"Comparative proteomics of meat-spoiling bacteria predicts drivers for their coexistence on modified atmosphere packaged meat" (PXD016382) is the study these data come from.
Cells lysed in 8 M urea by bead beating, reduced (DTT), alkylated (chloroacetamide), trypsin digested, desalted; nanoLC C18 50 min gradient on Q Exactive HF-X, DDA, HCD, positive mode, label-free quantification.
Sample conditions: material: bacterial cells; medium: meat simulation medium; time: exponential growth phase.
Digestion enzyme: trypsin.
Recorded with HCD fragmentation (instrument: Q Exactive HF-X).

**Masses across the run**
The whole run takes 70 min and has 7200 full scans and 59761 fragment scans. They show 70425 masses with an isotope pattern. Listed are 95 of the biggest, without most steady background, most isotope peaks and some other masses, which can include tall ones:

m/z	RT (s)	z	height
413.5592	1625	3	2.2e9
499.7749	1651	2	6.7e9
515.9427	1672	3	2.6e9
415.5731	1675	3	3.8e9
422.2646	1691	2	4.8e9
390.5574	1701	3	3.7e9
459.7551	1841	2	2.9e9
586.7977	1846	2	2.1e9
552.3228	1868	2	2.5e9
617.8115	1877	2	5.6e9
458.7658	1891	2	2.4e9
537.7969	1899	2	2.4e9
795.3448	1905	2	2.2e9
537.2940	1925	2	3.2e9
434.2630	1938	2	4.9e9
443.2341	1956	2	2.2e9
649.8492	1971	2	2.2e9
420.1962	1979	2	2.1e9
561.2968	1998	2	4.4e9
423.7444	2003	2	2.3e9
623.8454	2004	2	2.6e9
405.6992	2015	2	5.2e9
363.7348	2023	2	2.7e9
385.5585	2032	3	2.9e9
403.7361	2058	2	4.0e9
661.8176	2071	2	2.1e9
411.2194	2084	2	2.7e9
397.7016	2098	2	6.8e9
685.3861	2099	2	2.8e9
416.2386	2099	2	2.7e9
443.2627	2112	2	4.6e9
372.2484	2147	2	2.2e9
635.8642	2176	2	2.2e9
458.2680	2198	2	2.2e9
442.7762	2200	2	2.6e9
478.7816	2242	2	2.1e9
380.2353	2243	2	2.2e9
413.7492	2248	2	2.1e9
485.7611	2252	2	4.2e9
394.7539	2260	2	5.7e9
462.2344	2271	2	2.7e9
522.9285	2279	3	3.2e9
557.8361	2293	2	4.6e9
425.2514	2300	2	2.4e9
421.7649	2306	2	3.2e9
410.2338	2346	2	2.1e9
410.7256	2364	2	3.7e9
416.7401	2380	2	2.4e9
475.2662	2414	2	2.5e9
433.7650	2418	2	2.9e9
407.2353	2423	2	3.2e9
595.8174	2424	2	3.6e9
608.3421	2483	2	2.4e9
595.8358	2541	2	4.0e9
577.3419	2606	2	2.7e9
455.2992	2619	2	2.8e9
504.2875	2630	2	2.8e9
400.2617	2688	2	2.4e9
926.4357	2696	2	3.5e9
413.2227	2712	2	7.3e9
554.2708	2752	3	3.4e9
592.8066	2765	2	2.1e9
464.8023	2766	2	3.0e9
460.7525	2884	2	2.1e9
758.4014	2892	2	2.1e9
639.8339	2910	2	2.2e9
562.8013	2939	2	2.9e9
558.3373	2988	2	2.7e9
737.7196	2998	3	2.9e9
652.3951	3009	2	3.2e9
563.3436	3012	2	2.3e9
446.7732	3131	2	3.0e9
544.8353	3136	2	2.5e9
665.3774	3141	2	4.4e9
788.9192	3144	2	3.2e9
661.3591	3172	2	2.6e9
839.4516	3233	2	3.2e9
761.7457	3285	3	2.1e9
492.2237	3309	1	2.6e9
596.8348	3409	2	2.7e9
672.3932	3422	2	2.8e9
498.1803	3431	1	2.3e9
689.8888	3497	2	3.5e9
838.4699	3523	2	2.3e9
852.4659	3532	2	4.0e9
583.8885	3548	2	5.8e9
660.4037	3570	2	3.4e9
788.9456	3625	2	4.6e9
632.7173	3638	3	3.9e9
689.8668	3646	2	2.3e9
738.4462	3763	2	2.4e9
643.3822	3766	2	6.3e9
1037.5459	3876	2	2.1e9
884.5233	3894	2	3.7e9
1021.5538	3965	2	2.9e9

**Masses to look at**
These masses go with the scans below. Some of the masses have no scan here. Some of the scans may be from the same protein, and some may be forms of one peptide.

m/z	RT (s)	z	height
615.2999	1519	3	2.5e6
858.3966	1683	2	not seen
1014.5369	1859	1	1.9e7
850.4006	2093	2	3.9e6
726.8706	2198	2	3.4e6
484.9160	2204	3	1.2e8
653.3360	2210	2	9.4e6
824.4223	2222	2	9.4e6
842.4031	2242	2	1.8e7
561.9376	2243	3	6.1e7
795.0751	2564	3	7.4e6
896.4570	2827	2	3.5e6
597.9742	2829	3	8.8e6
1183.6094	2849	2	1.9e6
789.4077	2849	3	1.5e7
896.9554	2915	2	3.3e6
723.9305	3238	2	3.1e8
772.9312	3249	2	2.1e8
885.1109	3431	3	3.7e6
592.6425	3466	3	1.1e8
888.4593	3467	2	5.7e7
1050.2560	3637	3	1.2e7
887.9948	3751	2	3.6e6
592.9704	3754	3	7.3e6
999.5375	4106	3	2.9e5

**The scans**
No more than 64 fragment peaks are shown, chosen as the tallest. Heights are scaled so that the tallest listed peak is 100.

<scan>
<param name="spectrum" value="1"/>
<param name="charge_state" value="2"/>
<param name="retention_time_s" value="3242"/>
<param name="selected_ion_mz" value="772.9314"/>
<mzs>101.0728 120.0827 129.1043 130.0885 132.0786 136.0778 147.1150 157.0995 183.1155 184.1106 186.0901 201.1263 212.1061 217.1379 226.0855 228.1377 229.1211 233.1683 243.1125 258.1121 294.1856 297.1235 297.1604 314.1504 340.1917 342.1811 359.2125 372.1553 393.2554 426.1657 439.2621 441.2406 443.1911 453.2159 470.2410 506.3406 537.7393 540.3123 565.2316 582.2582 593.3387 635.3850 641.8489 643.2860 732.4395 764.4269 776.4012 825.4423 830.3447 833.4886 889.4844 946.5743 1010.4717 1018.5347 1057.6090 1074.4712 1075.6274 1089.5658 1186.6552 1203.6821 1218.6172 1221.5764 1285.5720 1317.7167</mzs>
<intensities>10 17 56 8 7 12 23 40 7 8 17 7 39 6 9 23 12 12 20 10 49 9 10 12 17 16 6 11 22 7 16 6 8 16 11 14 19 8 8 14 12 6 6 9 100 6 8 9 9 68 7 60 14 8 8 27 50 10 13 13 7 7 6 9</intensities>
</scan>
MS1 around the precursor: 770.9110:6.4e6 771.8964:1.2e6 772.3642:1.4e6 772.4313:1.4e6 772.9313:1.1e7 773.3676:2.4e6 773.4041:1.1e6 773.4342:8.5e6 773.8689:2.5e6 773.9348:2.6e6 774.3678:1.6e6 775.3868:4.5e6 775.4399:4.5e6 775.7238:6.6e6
Interpretation: GVANQELTPELVFK (0.99)
Source protein: Phosphoglucosamine mutase (glmM, A0A1D2JTH2)
What each peak is: 101.0728 is imm. Q, 120.0827 is imm. F, 129.1043 is a2+, 130.0885 is y1-NH3+, 147.1150 is y1+, 157.0995 is b2+, 186.0901 is internal-AN, 228.1377 is b3+, 243.1125 is internal-NQ, 258.1121 is internal-QE, 294.1856 is y2+, 314.1504 is internal-ANQ, 340.1917 is internal-PEL, 342.1811 is b4+, 372.1553 is internal-NQE, 393.2554 is y3+, 439.2621 is internal-PELV, 441.2406 is internal-ELTP, 453.2159 is b5-NH3+, 470.2410 is b5+, 506.3406 is y4+, 582.2582 is b6-NH3+, 593.3387 is y10-H2O++, 635.3850 is y5+, 732.4395 is y6+, 833.4886 is y7+, 946.5743 is y8+, 1057.6090 is y9-H2O+, 1075.6274 is y9+, 1186.6552 is y10-NH3+, 1203.6821 is y10+, 1317.7167 is y11+
Probably mixed in: IDVEAELNEVASTR [z=2] - 229.1211 is b2+, 776.4012 is y7+, 889.4844 is y8+, 1018.5347 is y9+, 1089.5658 is y10+, 1218.6172 is y11+

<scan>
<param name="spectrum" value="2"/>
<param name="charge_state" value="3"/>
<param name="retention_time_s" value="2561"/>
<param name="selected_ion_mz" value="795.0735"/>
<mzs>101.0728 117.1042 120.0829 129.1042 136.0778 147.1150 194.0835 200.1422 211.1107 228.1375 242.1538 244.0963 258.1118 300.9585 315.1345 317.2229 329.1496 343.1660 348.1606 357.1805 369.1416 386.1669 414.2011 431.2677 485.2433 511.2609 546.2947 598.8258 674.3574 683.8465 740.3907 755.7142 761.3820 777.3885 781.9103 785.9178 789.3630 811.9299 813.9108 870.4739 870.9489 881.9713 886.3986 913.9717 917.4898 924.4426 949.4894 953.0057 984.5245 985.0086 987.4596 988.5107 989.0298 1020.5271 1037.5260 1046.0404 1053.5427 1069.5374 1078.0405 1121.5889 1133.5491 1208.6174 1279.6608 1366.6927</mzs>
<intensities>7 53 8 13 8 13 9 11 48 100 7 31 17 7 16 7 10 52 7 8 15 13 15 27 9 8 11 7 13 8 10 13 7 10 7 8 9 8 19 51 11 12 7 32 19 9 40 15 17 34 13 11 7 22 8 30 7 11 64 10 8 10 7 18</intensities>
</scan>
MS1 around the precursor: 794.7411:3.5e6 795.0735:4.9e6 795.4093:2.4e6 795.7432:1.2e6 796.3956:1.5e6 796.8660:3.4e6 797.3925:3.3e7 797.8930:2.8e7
Interpretation: VQDAAASIM(ox)ISASHNPVQDNGIK selected as M+1 (0.99)
Source protein: Phosphoglucosamine mutase (glmM, A0A1D2JTH2)
What each peak is: 101.0728 is imm. Q, 129.1042 is y1-H2O+, 147.1150 is y1+, 200.1422 is a2+, 211.1107 is b2-NH3+, 228.1375 is b2+, 244.0963 is internal-QD, 258.1118 is internal-DAA, 315.1345 is internal-QDA, 317.2229 is y3+, 329.1496 is internal-DAAA, 343.1660 is b3+, 414.2011 is b4+, 431.2677 is y4+, 485.2433 is b5+, 546.2947 is y5+, 674.3574 is y6+, 683.8465 is y13++, 740.3907 is y14++, 781.9103 is y15-CH4SO++, 813.9108 is y15++, 870.4739 is y8+, 881.9713 is y17-CH4SO++, 913.9717 is y17++, 917.4898 is y18-CH4SO++, 949.4894 is y18++, 953.0057 is y19-CH4SO++, 984.5245 is y9+, 985.0086 is y19++, 1020.5271 is y20++, 1046.0404 is y21-CH4SO++, 1069.5374 is y21-NH3++, 1078.0405 is y21++, 1121.5889 is y10+, 1133.5491 is y22-NH3++, 1208.6174 is y11+, 1279.6608 is y12+, 1366.6927 is y13+

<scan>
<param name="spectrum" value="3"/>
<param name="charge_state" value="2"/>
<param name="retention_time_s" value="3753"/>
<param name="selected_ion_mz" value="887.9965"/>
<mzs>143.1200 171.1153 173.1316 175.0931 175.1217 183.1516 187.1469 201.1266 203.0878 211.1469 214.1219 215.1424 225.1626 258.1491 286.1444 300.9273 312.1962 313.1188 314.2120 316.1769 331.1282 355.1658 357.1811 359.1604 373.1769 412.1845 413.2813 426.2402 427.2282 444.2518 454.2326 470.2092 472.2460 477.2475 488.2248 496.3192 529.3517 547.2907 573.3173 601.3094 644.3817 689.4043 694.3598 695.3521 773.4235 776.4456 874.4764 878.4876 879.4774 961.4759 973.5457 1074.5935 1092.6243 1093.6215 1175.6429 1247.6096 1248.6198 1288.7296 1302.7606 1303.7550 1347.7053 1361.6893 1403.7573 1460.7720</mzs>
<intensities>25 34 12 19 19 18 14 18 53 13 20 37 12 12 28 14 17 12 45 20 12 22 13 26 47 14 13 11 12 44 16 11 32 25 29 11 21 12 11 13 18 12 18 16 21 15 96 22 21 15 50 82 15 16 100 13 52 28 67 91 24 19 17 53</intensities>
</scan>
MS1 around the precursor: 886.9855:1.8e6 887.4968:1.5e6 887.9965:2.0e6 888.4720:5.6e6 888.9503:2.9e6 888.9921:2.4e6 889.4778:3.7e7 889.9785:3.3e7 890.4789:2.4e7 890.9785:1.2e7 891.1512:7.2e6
Interpretation: not identified

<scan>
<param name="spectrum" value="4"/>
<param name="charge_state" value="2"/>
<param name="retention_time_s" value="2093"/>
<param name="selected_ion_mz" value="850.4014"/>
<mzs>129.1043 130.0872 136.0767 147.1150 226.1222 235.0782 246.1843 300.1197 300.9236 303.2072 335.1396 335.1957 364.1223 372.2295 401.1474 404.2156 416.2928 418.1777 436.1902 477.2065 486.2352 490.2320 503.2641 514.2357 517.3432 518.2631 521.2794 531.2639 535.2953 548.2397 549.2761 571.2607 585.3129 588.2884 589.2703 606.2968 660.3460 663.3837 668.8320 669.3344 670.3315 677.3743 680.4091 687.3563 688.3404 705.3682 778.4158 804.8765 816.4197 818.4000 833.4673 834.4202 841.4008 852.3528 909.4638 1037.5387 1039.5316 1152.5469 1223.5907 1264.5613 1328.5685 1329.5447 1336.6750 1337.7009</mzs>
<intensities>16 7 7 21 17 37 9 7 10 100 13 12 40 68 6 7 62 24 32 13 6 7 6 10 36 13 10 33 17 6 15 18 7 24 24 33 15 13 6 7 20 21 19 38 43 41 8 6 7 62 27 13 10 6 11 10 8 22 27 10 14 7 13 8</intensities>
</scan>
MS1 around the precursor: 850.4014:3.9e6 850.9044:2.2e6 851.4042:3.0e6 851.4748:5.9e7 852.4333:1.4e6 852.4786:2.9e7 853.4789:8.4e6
Interpretation: M(ox)SELADQMDKYPQK (0.99)
Source protein: Phosphoglucosamine mutase (glmM, A0A1D2JTH2)
What each peak is: 129.1043 is y1-H2O+, 130.0872 is y1-NH3+, 136.0767 is imm. Y, 147.1150 is y1+, 235.0782 is b2+, 364.1223 is b3+, 372.2295 is y3+, 477.2065 is b4+, 518.2631 is y4-NH3+, 535.2953 is y4+, 778.4158 is y6+, 818.4000 is precursor-CH4SO++, 841.4008 is precursor-H2O++, 909.4638 is y7+, 1152.5469 is y9+, 1223.5907 is y10+, 1264.5613 is b11-CH4SO+, 1328.5685 is b11+, 1336.6750 is y11+

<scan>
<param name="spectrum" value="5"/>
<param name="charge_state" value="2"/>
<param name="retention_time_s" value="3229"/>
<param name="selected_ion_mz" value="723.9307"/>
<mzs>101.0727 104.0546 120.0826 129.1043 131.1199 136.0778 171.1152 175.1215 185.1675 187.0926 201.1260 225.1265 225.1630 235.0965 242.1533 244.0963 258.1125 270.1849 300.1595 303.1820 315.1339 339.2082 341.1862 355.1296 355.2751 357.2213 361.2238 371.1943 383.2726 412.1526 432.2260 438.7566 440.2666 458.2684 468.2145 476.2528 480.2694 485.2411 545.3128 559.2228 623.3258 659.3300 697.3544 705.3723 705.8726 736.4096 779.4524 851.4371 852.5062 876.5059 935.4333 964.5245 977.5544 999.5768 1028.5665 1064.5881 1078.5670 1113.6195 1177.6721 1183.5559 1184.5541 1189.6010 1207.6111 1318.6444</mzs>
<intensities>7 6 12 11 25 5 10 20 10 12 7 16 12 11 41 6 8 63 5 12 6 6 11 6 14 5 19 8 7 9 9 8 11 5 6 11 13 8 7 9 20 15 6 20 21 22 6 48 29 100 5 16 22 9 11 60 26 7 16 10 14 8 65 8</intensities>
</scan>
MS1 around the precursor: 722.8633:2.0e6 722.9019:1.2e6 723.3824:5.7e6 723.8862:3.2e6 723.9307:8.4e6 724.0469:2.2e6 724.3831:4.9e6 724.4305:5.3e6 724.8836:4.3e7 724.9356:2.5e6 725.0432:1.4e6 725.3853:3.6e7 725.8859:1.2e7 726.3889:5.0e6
Interpretation: LGVISTPGVAYLTR (0.99)
Source protein: Phosphoglucosamine mutase (glmM, A0A1D2JTH2)
What each peak is: 136.0778 is imm. Y, 171.1152 is b2+, 175.1215 is y1+, 270.1849 is b3+, 355.2751 is a4+, 383.2726 is b4+, 438.7566 is y8++, 779.4524 is y7+, 876.5059 is y8+, 977.5544 is y9+, 1064.5881 is y10+, 1177.6721 is y11+
Probably mixed in: IQENIDLFDSVR [z=2] - 242.1533 is b2+, 361.2238 is y3+, 476.2528 is y4+, 485.2411 is b4+, 623.3258 is y5+, 736.4096 is y6+, 851.4371 is y7+, 964.5245 is y8+, 1078.5670 is y9+, 1207.6111 is y10+

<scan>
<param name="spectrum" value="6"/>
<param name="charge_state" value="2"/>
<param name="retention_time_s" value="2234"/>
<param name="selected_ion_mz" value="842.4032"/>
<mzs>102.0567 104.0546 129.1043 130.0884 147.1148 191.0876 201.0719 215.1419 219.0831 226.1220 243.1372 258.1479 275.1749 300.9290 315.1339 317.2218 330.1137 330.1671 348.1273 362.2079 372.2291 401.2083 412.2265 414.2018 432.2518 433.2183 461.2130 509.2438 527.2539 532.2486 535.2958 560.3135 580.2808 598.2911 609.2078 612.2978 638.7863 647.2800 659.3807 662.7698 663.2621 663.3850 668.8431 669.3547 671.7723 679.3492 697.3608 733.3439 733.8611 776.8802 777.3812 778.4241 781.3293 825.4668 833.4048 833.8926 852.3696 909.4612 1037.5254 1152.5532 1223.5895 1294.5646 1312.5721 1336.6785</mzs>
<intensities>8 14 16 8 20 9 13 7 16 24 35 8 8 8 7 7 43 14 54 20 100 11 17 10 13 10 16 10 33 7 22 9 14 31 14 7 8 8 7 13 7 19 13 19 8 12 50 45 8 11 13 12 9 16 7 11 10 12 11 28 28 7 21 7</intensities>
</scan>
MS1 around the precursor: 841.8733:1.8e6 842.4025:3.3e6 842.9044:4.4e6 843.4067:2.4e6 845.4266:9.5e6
Against scan 4, this peptide measures about 16.00 Da lighter. The peaks in common include that scan's y1+, y3+, y4+, y6+, y7+, y9+, y10+ and y11+. Shifted by that mass: that scan's b2+ to 219.0831, b3+ to 348.1273, b4+ to 461.2130, b11+ to 1312.5721.
Interpretation: MSELADQMDKYPQK (0.99)
Source protein: Phosphoglucosamine mutase (glmM, A0A1D2JTH2)
What each peak is: 102.0567 is imm. E, 104.0546 is imm. M, 129.1043 is y1-H2O+, 130.0884 is y1-NH3+, 147.1148 is y1+, 191.0876 is a2+, 201.0719 is b2-H2O+, 215.1419 is internal-EL-CO, 219.0831 is b2+, 226.1220 is internal-PQ, 243.1372 is internal-EL, 258.1479 is y2-NH3+, 275.1749 is y2+, 315.1339 is internal-ADQ, 330.1137 is b3-H2O+, 348.1273 is b3+, 372.2291 is y3+, 401.2083 is internal-SELA, 433.2183 is a4+, 461.2130 is b4+, 532.2486 is b5+, 535.2958 is y4+, 612.2978 is y10++, 647.2800 is b6+, 663.3850 is y5+, 668.8431 is y11++, 776.8802 is y13++, 777.3812 is y13++ iso1, 778.4241 is y6+, 833.8926 is precursor-NH3++, 909.4612 is y7+, 1037.5254 is y8+, 1152.5532 is y9+, 1223.5895 is y10+, 1294.5646 is b11-H2O+, 1312.5721 is b11+, 1336.6785 is y11+

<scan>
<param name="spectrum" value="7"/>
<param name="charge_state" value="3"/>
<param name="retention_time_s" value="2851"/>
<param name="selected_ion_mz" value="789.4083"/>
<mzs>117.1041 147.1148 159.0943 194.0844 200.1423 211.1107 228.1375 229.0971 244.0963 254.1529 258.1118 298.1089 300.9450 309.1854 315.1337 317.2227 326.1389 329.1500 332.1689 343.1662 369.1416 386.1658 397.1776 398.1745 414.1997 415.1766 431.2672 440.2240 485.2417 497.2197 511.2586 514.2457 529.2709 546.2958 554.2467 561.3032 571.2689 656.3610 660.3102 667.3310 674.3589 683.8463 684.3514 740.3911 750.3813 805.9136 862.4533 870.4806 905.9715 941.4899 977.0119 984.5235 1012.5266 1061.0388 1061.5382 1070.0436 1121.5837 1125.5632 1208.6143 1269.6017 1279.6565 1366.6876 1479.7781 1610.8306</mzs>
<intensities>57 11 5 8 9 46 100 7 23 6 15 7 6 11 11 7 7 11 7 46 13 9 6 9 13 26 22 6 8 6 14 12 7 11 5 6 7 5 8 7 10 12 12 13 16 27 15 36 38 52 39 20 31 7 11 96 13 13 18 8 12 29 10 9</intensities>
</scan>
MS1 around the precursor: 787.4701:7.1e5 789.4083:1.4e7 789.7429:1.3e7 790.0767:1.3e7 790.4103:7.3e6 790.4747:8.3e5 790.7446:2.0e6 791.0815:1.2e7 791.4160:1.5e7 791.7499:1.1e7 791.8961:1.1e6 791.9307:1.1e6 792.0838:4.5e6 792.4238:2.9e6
Interpretation: VQDAAASIMISASHNPVQDNGIK (0.99)
Source protein: Phosphoglucosamine mutase (glmM, A0A1D2JTH2)
What each peak is: 147.1148 is y1+, 200.1423 is a2+, 211.1107 is b2-NH3+, 228.1375 is b2+, 244.0963 is internal-QD, 258.1118 is internal-DAA, 315.1337 is internal-QDA, 317.2227 is y3+, 326.1389 is b3-NH3+, 329.1500 is internal-DAAA, 332.1689 is internal-SIM, 343.1662 is b3+, 397.1776 is b4-NH3+, 414.1997 is b4+, 431.2672 is y4+, 485.2417 is b5+, 529.2709 is y5-NH3+, 546.2958 is y5+, 674.3589 is y6+, 683.8463 is y13++, 684.3514 is y13++ iso1, 740.3911 is y14++, 805.9136 is y15++, 862.4533 is y16++, 870.4806 is y8+, 905.9715 is y17++, 941.4899 is y18++, 977.0119 is y19++, 984.5235 is y9+, 1012.5266 is y20++, 1061.0388 is y21-H2O++, 1061.5382 is y21-NH3++, 1070.0436 is y21++, 1121.5837 is y10+, 1125.5632 is y22-NH3++, 1208.6143 is y11+, 1279.6565 is y12+, 1366.6876 is y13+, 1479.7781 is y14+, 1610.8306 is y15+

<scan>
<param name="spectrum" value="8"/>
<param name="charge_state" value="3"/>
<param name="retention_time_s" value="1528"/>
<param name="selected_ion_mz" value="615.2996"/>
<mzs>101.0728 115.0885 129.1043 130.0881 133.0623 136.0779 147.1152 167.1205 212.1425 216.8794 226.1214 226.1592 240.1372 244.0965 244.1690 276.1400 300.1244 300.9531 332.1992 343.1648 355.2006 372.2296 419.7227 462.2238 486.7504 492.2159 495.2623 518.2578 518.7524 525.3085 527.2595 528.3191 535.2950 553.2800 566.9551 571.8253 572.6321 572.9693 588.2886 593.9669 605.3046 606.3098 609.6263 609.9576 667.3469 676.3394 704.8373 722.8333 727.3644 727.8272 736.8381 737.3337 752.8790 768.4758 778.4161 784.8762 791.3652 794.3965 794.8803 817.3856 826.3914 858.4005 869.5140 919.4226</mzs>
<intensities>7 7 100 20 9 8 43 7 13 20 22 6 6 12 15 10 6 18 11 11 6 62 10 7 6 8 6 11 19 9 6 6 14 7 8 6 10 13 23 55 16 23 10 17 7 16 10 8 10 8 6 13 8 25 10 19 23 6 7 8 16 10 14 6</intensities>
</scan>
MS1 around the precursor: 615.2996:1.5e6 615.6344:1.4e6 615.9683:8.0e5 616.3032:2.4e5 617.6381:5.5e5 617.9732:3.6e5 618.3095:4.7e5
Relative to scan 4, this peptide measures about 144.09 Da heavier. Recurring here: scan 4's y1+, y3+, y4+ and y6+.
Interpretation: KM(ox)SELADQM(ox)DKYPQK (0.99)
Source protein: Phosphoglucosamine mutase (glmM, A0A1D2JTH2)
What each peak is: 101.0728 is imm. Q, 129.1043 is y1-H2O+, 130.0881 is y1-NH3+, 136.0779 is imm. Y, 147.1152 is y1+, 212.1425 is b2-CH4SO+, 276.1400 is b2+, 332.1992 is y5++, 355.2006 is y3-NH3+, 372.2296 is y3+, 492.2159 is b4+, 495.2623 is y8-CH4SO++, 518.2578 is y4-NH3+, 518.7524 is y8-NH3++, 527.2595 is y8++, 535.2950 is y4+, 588.2886 is b5-NH3+, 593.9669 is precursor-CH4SO+++, 605.3046 is b5+, 609.6263 is precursor-NH3+++, 609.9576 is precursor-NH3+++ iso1, 676.3394 is b6+, 727.8272 is b12-H2O++, 736.8381 is b12++, 752.8790 is y13-CH4SO++, 778.4161 is y6+, 784.8762 is y13++, 791.3652 is b7+, 826.3914 is y14-CH4SO++, 858.4005 is y14++, 919.4226 is b8+

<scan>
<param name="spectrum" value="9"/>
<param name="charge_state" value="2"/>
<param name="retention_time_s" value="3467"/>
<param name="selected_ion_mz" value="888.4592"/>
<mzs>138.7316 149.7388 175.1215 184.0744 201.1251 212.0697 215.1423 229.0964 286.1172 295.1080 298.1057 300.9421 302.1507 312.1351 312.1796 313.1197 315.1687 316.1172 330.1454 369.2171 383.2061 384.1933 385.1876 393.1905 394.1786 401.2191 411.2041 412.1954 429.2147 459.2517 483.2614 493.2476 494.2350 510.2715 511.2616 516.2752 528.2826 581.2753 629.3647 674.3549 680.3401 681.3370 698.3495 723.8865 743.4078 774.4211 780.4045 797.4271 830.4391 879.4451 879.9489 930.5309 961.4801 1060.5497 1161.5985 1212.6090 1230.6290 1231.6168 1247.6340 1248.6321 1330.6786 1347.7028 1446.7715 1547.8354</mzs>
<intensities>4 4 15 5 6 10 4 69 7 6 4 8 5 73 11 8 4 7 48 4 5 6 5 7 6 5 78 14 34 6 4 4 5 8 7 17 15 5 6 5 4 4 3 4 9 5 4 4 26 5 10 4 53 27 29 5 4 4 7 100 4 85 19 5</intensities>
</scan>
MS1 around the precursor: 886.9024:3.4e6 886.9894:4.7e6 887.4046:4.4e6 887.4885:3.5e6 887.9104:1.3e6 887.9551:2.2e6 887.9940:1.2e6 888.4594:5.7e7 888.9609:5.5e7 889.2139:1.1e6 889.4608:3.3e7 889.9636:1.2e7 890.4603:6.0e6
Interpretation: NNTVVSTVMSNLGFHR (0.99)
Source protein: Phosphoglucosamine mutase (glmM, A0A1D2JTH2)
What each peak is: 175.1215 is y1+, 201.1251 is internal-TV, 212.0697 is b2-NH3+, 229.0964 is b2+, 302.1507 is a3+, 312.1351 is b3-H2O+, 312.1796 is y2+, 313.1197 is b3-NH3+, 315.1687 is internal-NTV, 330.1454 is b3+, 401.2191 is a4+, 411.2041 is b4-H2O+, 429.2147 is b4+, 459.2517 is y3+, 510.2715 is b5-H2O+, 511.2616 is b5-NH3+, 516.2752 is y4+, 528.2826 is b5+, 629.3647 is y5+, 674.3549 is y12++, 698.3495 is b7-H2O+, 723.8865 is y13++, 743.4078 is y6+, 774.4211 is y14++, 797.4271 is b8-H2O+, 830.4391 is y7+, 879.4451 is precursor-H2O++, 879.9489 is precursor-NH3++, 961.4801 is y8+, 1060.5497 is y9+, 1161.5985 is y10+, 1230.6290 is y11-H2O+, 1248.6321 is y11+, 1330.6786 is y12-NH3+, 1347.7028 is y12+, 1446.7715 is y13+

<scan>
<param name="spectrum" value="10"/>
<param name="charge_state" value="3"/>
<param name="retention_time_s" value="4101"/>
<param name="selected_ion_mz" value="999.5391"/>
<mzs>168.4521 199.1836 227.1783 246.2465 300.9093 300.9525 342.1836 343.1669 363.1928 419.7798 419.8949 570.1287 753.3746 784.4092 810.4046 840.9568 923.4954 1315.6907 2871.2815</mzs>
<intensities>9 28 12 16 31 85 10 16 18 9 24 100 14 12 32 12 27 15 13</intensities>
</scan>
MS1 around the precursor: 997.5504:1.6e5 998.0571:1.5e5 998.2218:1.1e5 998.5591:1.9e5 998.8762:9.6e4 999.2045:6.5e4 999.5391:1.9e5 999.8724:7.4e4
Interpretation: IIAVDEKGNIVDGDQLMFIIGNYLSEK selected as M+2 (0.90)
Source protein: Phosphoglucosamine mutase (glmM, A0A1D2JTH2)
What each peak is: 199.1836 is a2+, 227.1783 is b2+, 363.1928 is y3+, 753.3746 is y6+, 784.4092 is b15++, 810.4046 is y7+, 840.9568 is b16++, 923.4954 is y8+

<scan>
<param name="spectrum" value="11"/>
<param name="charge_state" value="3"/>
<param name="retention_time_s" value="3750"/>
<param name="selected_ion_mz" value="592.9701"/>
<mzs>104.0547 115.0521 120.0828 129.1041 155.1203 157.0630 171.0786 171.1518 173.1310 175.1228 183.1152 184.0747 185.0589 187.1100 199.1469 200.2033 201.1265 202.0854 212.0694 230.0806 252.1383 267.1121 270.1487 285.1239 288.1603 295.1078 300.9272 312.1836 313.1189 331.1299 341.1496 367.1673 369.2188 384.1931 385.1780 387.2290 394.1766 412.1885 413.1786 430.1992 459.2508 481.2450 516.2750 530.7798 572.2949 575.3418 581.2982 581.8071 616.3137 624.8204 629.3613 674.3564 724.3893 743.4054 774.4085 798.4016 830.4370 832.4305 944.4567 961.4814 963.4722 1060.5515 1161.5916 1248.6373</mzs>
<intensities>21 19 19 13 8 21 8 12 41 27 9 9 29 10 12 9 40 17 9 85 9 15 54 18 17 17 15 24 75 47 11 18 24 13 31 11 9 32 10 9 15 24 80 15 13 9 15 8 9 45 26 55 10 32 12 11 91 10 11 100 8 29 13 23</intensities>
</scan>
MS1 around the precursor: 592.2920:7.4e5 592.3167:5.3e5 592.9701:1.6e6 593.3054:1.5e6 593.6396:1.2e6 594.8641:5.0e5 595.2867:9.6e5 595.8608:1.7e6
Against scan 9, this peptide measures about 0.98 Da heavier. The peaks in common include scan 9's y6+, y7+, y8+, y9+, y10+, y11+, y12++ and y14++. Shifted by that mass: that scan's b2+ to 230.0806, b3+ to 331.1299, b4+ to 430.1992.
Interpretation: NN(deam)TVVSTVMSNLGFHR (0.55); or N(deam)NTVVSTVMSNLGFHR (0.45)
Source protein: Phosphoglucosamine mutase (glmM, A0A1D2JTH2)
What each peak is (best match): 104.0547 is imm. M, 120.0828 is imm. F, 171.1518 is internal-VV-CO, 173.1310 is internal-TV-CO, 175.1228 is y1+, 183.1152 is internal-TV-H2O, 187.1100 is internal-VS, 199.1469 is internal-VV, 201.1265 is internal-TV, 202.0854 is a2+, 212.0694 is b2-H2O+, 230.0806 is b2+, 270.1487 is internal-VST-H2O, 288.1603 is internal-VST, 312.1836 is y2+, 313.1189 is b3-H2O+, 331.1299 is b3+, 387.2290 is internal-TVVS, 412.1885 is b4-H2O+, 430.1992 is b4+, 459.2508 is y3+, 481.2450 is y8++, 516.2750 is y4+, 530.7798 is y9++, 572.2949 is y10-H2O++, 581.2982 is y10++, 624.8204 is y11++, 629.3613 is y5+, 674.3564 is y12++, 743.4054 is y6+, 774.4085 is y14++, 830.4370 is y7+, 944.4567 is y8-NH3+, 961.4814 is y8+, 1060.5515 is y9+, 1161.5916 is y10+, 1248.6373 is y11+

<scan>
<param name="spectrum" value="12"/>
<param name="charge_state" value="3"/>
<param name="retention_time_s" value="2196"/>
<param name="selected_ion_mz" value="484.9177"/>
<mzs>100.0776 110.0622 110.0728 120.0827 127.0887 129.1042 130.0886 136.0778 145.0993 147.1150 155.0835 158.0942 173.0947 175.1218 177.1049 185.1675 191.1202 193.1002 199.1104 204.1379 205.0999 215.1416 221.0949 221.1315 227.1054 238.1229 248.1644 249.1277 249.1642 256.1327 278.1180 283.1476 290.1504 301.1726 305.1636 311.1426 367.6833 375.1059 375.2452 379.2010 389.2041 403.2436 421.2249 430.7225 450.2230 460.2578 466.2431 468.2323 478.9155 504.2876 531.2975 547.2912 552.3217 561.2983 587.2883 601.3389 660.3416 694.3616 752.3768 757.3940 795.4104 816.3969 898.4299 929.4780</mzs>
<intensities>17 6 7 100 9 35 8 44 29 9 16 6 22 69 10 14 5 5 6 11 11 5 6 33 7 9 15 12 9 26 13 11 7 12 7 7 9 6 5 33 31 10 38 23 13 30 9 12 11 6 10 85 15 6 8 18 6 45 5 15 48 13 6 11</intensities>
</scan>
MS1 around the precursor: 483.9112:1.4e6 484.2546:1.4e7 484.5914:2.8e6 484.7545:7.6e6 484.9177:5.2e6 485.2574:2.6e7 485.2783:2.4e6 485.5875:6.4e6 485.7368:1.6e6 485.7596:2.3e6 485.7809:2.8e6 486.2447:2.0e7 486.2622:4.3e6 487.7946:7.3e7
Interpretation: FGGYVLTQHSDTK (0.99)
Source protein: Phosphoglucosamine mutase (glmM, A0A1D2JTH2)
What each peak is: 110.0728 is imm. H, 120.0827 is imm. F, 129.1042 is y1-H2O+, 130.0886 is y1-NH3+, 136.0778 is imm. Y, 147.1150 is y1+, 173.0947 is y3-H2O++, 177.1049 is a2+, 205.0999 is b2+, 248.1644 is y2+, 278.1180 is internal-GGY, 450.2230 is y4+, 478.9155 is precursor-H2O+++, 587.2883 is y5+, 816.3969 is y7+, 929.4780 is y8+
Probably mixed in: ATTFSGLDR [z=2] - 175.1218 is y1+, 290.1504 is y2+, 460.2578 is y4+, 547.2912 is y5+, 694.3616 is y6+, 795.4104 is y7+

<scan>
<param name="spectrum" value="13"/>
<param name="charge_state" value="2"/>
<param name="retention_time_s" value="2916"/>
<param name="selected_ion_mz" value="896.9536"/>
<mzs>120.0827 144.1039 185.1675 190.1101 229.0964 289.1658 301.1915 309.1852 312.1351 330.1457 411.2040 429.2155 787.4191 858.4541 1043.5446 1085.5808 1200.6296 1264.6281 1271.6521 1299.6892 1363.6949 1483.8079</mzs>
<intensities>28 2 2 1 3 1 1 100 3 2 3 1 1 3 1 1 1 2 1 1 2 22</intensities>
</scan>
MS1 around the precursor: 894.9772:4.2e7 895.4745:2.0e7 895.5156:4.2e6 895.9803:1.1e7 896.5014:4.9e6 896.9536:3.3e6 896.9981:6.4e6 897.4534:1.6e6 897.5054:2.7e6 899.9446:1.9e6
Interpretation: NNTVVSTVM(ox)SNLGFHR selected as M+1 (0.85); or something else (0.15)
Source protein: Phosphoglucosamine mutase (glmM, A0A1D2JTH2)
What each peak is: 120.0827 is imm. F, 229.0964 is b2+, 312.1351 is b3-H2O+, 330.1457 is b3+, 411.2040 is b4-H2O+, 429.2155 is b4+, 1200.6296 is y11-CH4SO+, 1264.6281 is y11+, 1363.6949 is y12+

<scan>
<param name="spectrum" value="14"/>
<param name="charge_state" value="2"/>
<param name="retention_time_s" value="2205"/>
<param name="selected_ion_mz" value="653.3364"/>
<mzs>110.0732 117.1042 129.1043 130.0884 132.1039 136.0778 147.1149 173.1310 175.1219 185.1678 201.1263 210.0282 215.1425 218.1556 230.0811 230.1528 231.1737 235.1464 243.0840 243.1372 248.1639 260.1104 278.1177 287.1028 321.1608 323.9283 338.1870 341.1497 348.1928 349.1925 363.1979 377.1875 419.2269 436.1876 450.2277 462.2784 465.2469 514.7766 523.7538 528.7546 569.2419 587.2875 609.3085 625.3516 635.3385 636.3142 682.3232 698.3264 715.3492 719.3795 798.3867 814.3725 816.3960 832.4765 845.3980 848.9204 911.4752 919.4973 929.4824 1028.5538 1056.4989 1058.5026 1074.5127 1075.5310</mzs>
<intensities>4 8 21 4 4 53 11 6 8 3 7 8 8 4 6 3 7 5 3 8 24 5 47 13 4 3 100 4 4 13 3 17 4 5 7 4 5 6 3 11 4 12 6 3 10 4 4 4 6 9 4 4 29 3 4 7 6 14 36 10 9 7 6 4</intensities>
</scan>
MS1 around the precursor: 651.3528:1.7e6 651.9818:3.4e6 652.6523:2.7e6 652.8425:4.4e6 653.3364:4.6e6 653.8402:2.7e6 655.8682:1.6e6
Relative to scan 12, the neutral mass is about 147.07 Da lighter. Recurring here: that scan's y1+, y2+, y4+, y5+, y7+ and y8+.
Interpretation: GGYVLTQHSDTK (0.99)
Source protein: Phosphoglucosamine mutase (glmM, A0A1D2JTH2)
What each peak is: 110.0732 is imm. H, 129.1043 is y1-H2O+, 130.0884 is y1-NH3+, 136.0778 is imm. Y, 147.1149 is y1+, 215.1425 is internal-LT, 230.1528 is y2-H2O+, 248.1639 is y2+, 278.1177 is b3+, 349.1925 is a4+, 377.1875 is b4+, 450.2277 is y4+, 465.2469 is y8++, 514.7766 is y9++, 587.2875 is y5+, 698.3264 is y6-NH3+, 715.3492 is y6+, 719.3795 is b7+, 798.3867 is y7-H2O+, 816.3960 is y7+, 911.4752 is y8-H2O+, 929.4824 is y8+, 1028.5538 is y9+, 1058.5026 is b10+

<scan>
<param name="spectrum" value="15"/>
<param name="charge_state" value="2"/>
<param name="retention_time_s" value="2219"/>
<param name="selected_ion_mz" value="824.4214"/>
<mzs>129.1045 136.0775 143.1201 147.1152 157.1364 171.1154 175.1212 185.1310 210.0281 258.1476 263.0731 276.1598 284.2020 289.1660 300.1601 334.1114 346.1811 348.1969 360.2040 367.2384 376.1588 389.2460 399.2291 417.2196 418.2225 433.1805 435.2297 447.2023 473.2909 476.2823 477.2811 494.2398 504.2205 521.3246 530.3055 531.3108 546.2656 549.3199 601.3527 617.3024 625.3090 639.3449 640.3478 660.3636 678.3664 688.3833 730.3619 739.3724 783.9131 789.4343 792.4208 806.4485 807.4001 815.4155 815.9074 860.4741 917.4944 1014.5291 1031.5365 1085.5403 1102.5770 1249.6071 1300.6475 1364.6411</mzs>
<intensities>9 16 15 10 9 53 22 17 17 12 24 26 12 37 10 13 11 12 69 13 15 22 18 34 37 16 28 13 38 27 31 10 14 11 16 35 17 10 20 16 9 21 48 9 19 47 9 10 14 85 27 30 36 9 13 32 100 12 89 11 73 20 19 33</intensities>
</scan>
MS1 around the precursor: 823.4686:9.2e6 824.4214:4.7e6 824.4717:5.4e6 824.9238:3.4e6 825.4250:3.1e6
Interpretation: VAIDM(ox)ANGATSQLANR (0.99)
Source protein: Phosphoglucosamine mutase (glmM, A0A1D2JTH2)
What each peak is: 143.1201 is a2+, 157.1364 is internal-AI-CO, 171.1154 is b2+, 175.1212 is y1+, 185.1310 is internal-AI, 263.0731 is internal-DM(ox), 284.2020 is b3+, 289.1660 is y2+, 300.1601 is internal-AID, 334.1114 is internal-DM(ox)A, 360.2040 is y3+, 376.1588 is internal-IDM(ox), 399.2291 is b4+, 473.2909 is y4+, 546.2656 is b5+, 601.3527 is y5+, 617.3024 is b6+, 625.3090 is y12++, 688.3833 is y6+, 730.3619 is y14-H2O++, 739.3724 is y14++, 789.4343 is y7+, 792.4208 is precursor-CH4SO++, 815.4155 is precursor-H2O++, 815.9074 is precursor-NH3++, 860.4741 is y8+, 917.4944 is y9+, 1031.5365 is y10+, 1085.5403 is y11-NH3+, 1102.5770 is y11+, 1249.6071 is y12+, 1300.6475 is y13-CH4SO+, 1364.6411 is y13+

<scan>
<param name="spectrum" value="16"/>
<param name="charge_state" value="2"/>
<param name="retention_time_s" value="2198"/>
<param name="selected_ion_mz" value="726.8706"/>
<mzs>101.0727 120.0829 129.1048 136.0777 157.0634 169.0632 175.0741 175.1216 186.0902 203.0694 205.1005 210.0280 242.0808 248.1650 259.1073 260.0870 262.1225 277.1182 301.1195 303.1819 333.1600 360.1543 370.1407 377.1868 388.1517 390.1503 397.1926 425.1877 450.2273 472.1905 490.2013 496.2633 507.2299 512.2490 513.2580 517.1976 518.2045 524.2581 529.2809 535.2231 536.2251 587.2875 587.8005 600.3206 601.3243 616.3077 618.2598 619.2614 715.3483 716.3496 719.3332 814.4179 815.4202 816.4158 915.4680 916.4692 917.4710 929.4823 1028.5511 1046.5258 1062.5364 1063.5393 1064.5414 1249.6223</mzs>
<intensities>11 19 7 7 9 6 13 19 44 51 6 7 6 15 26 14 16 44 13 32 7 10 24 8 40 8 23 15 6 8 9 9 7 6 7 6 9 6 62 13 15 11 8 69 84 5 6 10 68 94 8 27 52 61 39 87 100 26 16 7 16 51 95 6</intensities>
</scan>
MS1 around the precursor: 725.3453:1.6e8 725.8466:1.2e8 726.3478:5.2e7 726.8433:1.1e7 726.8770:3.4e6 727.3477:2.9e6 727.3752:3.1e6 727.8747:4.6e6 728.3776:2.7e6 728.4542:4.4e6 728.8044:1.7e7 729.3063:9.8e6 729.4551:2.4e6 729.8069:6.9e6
The same neutral mass as scan 12, in a different charge state and at about the same time. Recurring here: that scan's b2+, y2+, y4+, y5+ and y8+.
Interpretation: FGGYVLTQHSDTK (0.90)
Source protein: Phosphoglucosamine mutase (glmM, A0A1D2JTH2)
What each peak is: 101.0727 is imm. Q, 120.0829 is imm. F, 129.1048 is y1-H2O+, 136.0777 is imm. Y, 205.1005 is b2+, 248.1650 is y2+, 262.1225 is b3+, 397.1926 is a4+, 425.1877 is b4+, 450.2273 is y4+, 496.2633 is a5+, 524.2581 is b5+, 587.2875 is y5+, 587.8005 is y10-NH3++, 616.3077 is y11-NH3++, 715.3483 is y6+, 929.4823 is y8+, 1028.5511 is y9+
Probably mixed in: SDGQFTVDAPEQR [z=2] - 175.1216 is y1+, 203.0694 is b2+, 303.1819 is y2+, 388.1517 is b4+, 529.2809 is y4+, 535.2231 is b5+, 600.3206 is y5+, 814.4179 is y7+, 915.4680 is y8+, 1062.5364 is y9+

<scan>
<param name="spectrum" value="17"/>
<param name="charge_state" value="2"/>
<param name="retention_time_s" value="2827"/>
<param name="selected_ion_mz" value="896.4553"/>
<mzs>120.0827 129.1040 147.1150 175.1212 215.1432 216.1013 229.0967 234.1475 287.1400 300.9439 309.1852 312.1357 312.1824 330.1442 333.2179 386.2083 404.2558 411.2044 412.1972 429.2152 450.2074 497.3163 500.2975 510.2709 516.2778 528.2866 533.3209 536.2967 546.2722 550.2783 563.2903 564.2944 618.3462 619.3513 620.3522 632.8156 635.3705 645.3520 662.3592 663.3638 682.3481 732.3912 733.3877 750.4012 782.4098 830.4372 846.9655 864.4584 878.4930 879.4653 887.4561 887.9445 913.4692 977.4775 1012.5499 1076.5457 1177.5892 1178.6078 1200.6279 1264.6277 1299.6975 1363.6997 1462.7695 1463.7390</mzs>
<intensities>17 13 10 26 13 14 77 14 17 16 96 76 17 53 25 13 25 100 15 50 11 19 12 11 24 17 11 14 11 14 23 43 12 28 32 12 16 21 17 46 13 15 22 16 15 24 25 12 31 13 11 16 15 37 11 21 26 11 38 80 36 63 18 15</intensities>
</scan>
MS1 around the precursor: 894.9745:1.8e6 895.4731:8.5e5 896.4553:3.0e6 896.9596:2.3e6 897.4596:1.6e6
Compared with scan 9, the neutral mass is about 15.99 Da heavier. The peaks in common include scan 9's b2+, b3+, b4+, b5+, y1+, y2+, y4+ and y7+. Moved by the same mass: scan 9's y8+ to 977.4775, y9+ to 1076.5457, y10+ to 1177.5892, y11+ to 1264.6277, y12+ to 1363.6997.
Interpretation: NNTVVSTVM(ox)SNLGFHR (0.99)
Source protein: Phosphoglucosamine mutase (glmM, A0A1D2JTH2)
What each peak is: 120.0827 is imm. F, 175.1212 is y1+, 216.1013 is internal-NT, 229.0967 is b2+, 312.1357 is b3-H2O+, 312.1824 is y2+, 330.1442 is b3+, 411.2044 is b4-H2O+, 429.2152 is b4+, 510.2709 is b5-H2O+, 516.2778 is y4+, 528.2866 is b5+, 632.8156 is y11++, 682.3481 is y12++, 782.4098 is y14++, 830.4372 is y7+, 864.4584 is precursor-CH4SO++, 887.4561 is precursor-H2O++, 887.9445 is precursor-NH3++, 977.4775 is y8+, 1012.5499 is y9-CH4SO+, 1076.5457 is y9+, 1177.5892 is y10+, 1200.6279 is y11-CH4SO+, 1264.6277 is y11+, 1299.6975 is y12-CH4SO+, 1363.6997 is y12+, 1462.7695 is y13+

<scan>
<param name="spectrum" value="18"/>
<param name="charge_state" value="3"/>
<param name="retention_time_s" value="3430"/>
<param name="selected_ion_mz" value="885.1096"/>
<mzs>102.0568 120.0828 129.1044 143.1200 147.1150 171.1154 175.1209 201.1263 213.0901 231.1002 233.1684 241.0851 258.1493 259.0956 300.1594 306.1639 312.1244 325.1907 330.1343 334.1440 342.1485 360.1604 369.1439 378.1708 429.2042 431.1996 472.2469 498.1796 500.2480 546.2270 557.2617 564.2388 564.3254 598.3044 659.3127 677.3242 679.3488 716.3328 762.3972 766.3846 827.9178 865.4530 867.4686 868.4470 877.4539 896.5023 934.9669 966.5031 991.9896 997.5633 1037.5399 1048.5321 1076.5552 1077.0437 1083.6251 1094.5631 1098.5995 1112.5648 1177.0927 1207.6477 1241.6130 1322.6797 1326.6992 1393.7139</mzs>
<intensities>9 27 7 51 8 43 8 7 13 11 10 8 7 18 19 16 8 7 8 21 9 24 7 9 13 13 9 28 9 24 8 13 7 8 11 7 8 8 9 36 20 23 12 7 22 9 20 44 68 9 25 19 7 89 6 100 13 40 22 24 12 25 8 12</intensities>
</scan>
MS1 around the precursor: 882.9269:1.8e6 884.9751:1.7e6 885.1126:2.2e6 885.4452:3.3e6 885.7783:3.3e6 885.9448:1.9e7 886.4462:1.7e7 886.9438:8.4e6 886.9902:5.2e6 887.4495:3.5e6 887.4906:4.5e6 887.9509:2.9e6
Interpretation: GLEEAGINDVMTQVGDRYVVAEMR selected as M+1 (0.99)
Source protein: Phosphoglucosamine mutase (glmM, A0A1D2JTH2)
What each peak is: 102.0568 is imm. E, 143.1200 is a2+, 171.1154 is b2+, 175.1209 is y1+, 231.1002 is internal-EE-CO, 241.0851 is internal-EE-H2O, 259.0956 is internal-EE, 300.1594 is b3+, 306.1639 is y2+, 312.1244 is internal-EEA-H2O, 330.1343 is internal-EEA, 429.2042 is b4+, 431.1996 is internal-VAEM, 557.2617 is b6+, 598.3044 is y10++, 762.3972 is y13++, 766.3846 is b8-H2O+, 827.9178 is y14++, 868.4470 is y15-H2O++, 877.4539 is y15++, 934.9669 is y16++, 991.9896 is y17++, 1048.5321 is y18++, 1077.0437 is y19++, 1112.5648 is y20++, 1177.0927 is y21++, 1241.6130 is y22++

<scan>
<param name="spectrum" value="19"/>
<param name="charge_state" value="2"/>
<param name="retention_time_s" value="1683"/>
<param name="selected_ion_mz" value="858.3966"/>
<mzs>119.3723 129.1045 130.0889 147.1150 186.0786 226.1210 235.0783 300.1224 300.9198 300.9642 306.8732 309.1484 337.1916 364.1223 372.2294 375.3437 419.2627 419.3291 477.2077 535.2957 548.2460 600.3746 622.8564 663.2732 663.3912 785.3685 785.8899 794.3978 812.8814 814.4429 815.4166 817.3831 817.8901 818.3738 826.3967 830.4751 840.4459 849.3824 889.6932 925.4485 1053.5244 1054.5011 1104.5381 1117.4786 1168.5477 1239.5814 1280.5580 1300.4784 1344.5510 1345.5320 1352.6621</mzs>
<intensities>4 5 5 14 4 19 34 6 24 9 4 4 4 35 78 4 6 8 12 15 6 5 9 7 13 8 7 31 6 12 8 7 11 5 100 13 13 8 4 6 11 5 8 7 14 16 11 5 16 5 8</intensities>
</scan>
Relative to scan 4, the neutral mass is about 15.99 Da heavier. The peaks in common include scan 4's b2+, b3+, b4+, y1+, y3+ and y4+. Moved by the same mass: that scan's b11+ to 1344.5510, y7+ to 925.4485, y9+ to 1168.5477, y10+ to 1239.5814, y11+ to 1352.6621.
Interpretation: M(ox)SELADQM(ox)DKYPQK (0.99)
Source protein: Phosphoglucosamine mutase (glmM, A0A1D2JTH2)
What each peak is: 129.1045 is y1-H2O+, 130.0889 is y1-NH3+, 147.1150 is y1+, 226.1210 is internal-PQ, 235.0783 is b2+, 300.1224 is b3-CH4SO+, 364.1223 is b3+, 372.2294 is y3+, 477.2077 is b4+, 535.2957 is y4+, 548.2460 is b5+, 663.2732 is b6+, 663.3912 is y5+, 826.3967 is precursor-CH4SO++, 849.3824 is precursor-H2O++, 925.4485 is y7+, 1053.5244 is y8+, 1168.5477 is y9+, 1239.5814 is y10+, 1280.5580 is b11-CH4SO+, 1344.5510 is b11+, 1352.6621 is y11+

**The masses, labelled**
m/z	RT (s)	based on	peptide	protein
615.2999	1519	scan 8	KM(ox)SELADQM(ox)DKYPQK	glmM
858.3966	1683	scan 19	M(ox)SELADQM(ox)DKYPQK	glmM
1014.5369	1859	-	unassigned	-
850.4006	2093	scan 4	M(ox)SELADQMDKYPQK	glmM
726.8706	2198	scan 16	FGGYVLTQHSDTK	glmM
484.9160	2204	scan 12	FGGYVLTQHSDTK	glmM
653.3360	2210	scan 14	GGYVLTQHSDTK	glmM
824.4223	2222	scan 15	VAIDM(ox)ANGATSQLANR	glmM
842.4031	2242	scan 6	MSELADQMDKYPQK	glmM
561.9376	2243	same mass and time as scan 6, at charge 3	MSELADQMDKYPQK	glmM
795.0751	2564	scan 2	VQDAAASIM(ox)ISASHNPVQDNGIK selected as M+1	glmM
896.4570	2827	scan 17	NNTVVSTVM(ox)SNLGFHR	glmM
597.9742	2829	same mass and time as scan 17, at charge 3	NNTVVSTVM(ox)SNLGFHR	glmM
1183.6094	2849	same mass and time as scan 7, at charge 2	VQDAAASIMISASHNPVQDNGIK	glmM
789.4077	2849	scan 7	VQDAAASIMISASHNPVQDNGIK	glmM
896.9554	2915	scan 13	NNTVVSTVM(ox)SNLGFHR selected as M+1	glmM
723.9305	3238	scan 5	LGVISTPGVAYLTR	glmM
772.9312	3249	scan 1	GVANQELTPELVFK	glmM
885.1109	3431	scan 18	GLEEAGINDVMTQVGDRYVVAEMR selected as M+1	glmM
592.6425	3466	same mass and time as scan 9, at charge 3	NNTVVSTVMSNLGFHR	glmM
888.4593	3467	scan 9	NNTVVSTVMSNLGFHR	glmM
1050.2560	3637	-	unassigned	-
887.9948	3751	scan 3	unassigned	-
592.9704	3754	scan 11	NN(deam)TVVSTVMSNLGFHR (site uncertain)	glmM
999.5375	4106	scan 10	IIAVDEKGNIVDGDQLMFIIGNYLSEK selected as M+2	glmM

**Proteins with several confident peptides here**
- Scans 1, 2, 4, 5, 6, 7, 8, 9, 10, 11, 12, 13, 14, 15, 16, 17, 18 and 19: 11 peptides of Phosphoglucosamine mutase (glmM, A0A1D2JTH2). These scans cover residues 12-25, 29-41, 76-112, 178-193, 248-274, 279-318 and 360-374 of its 449 residues.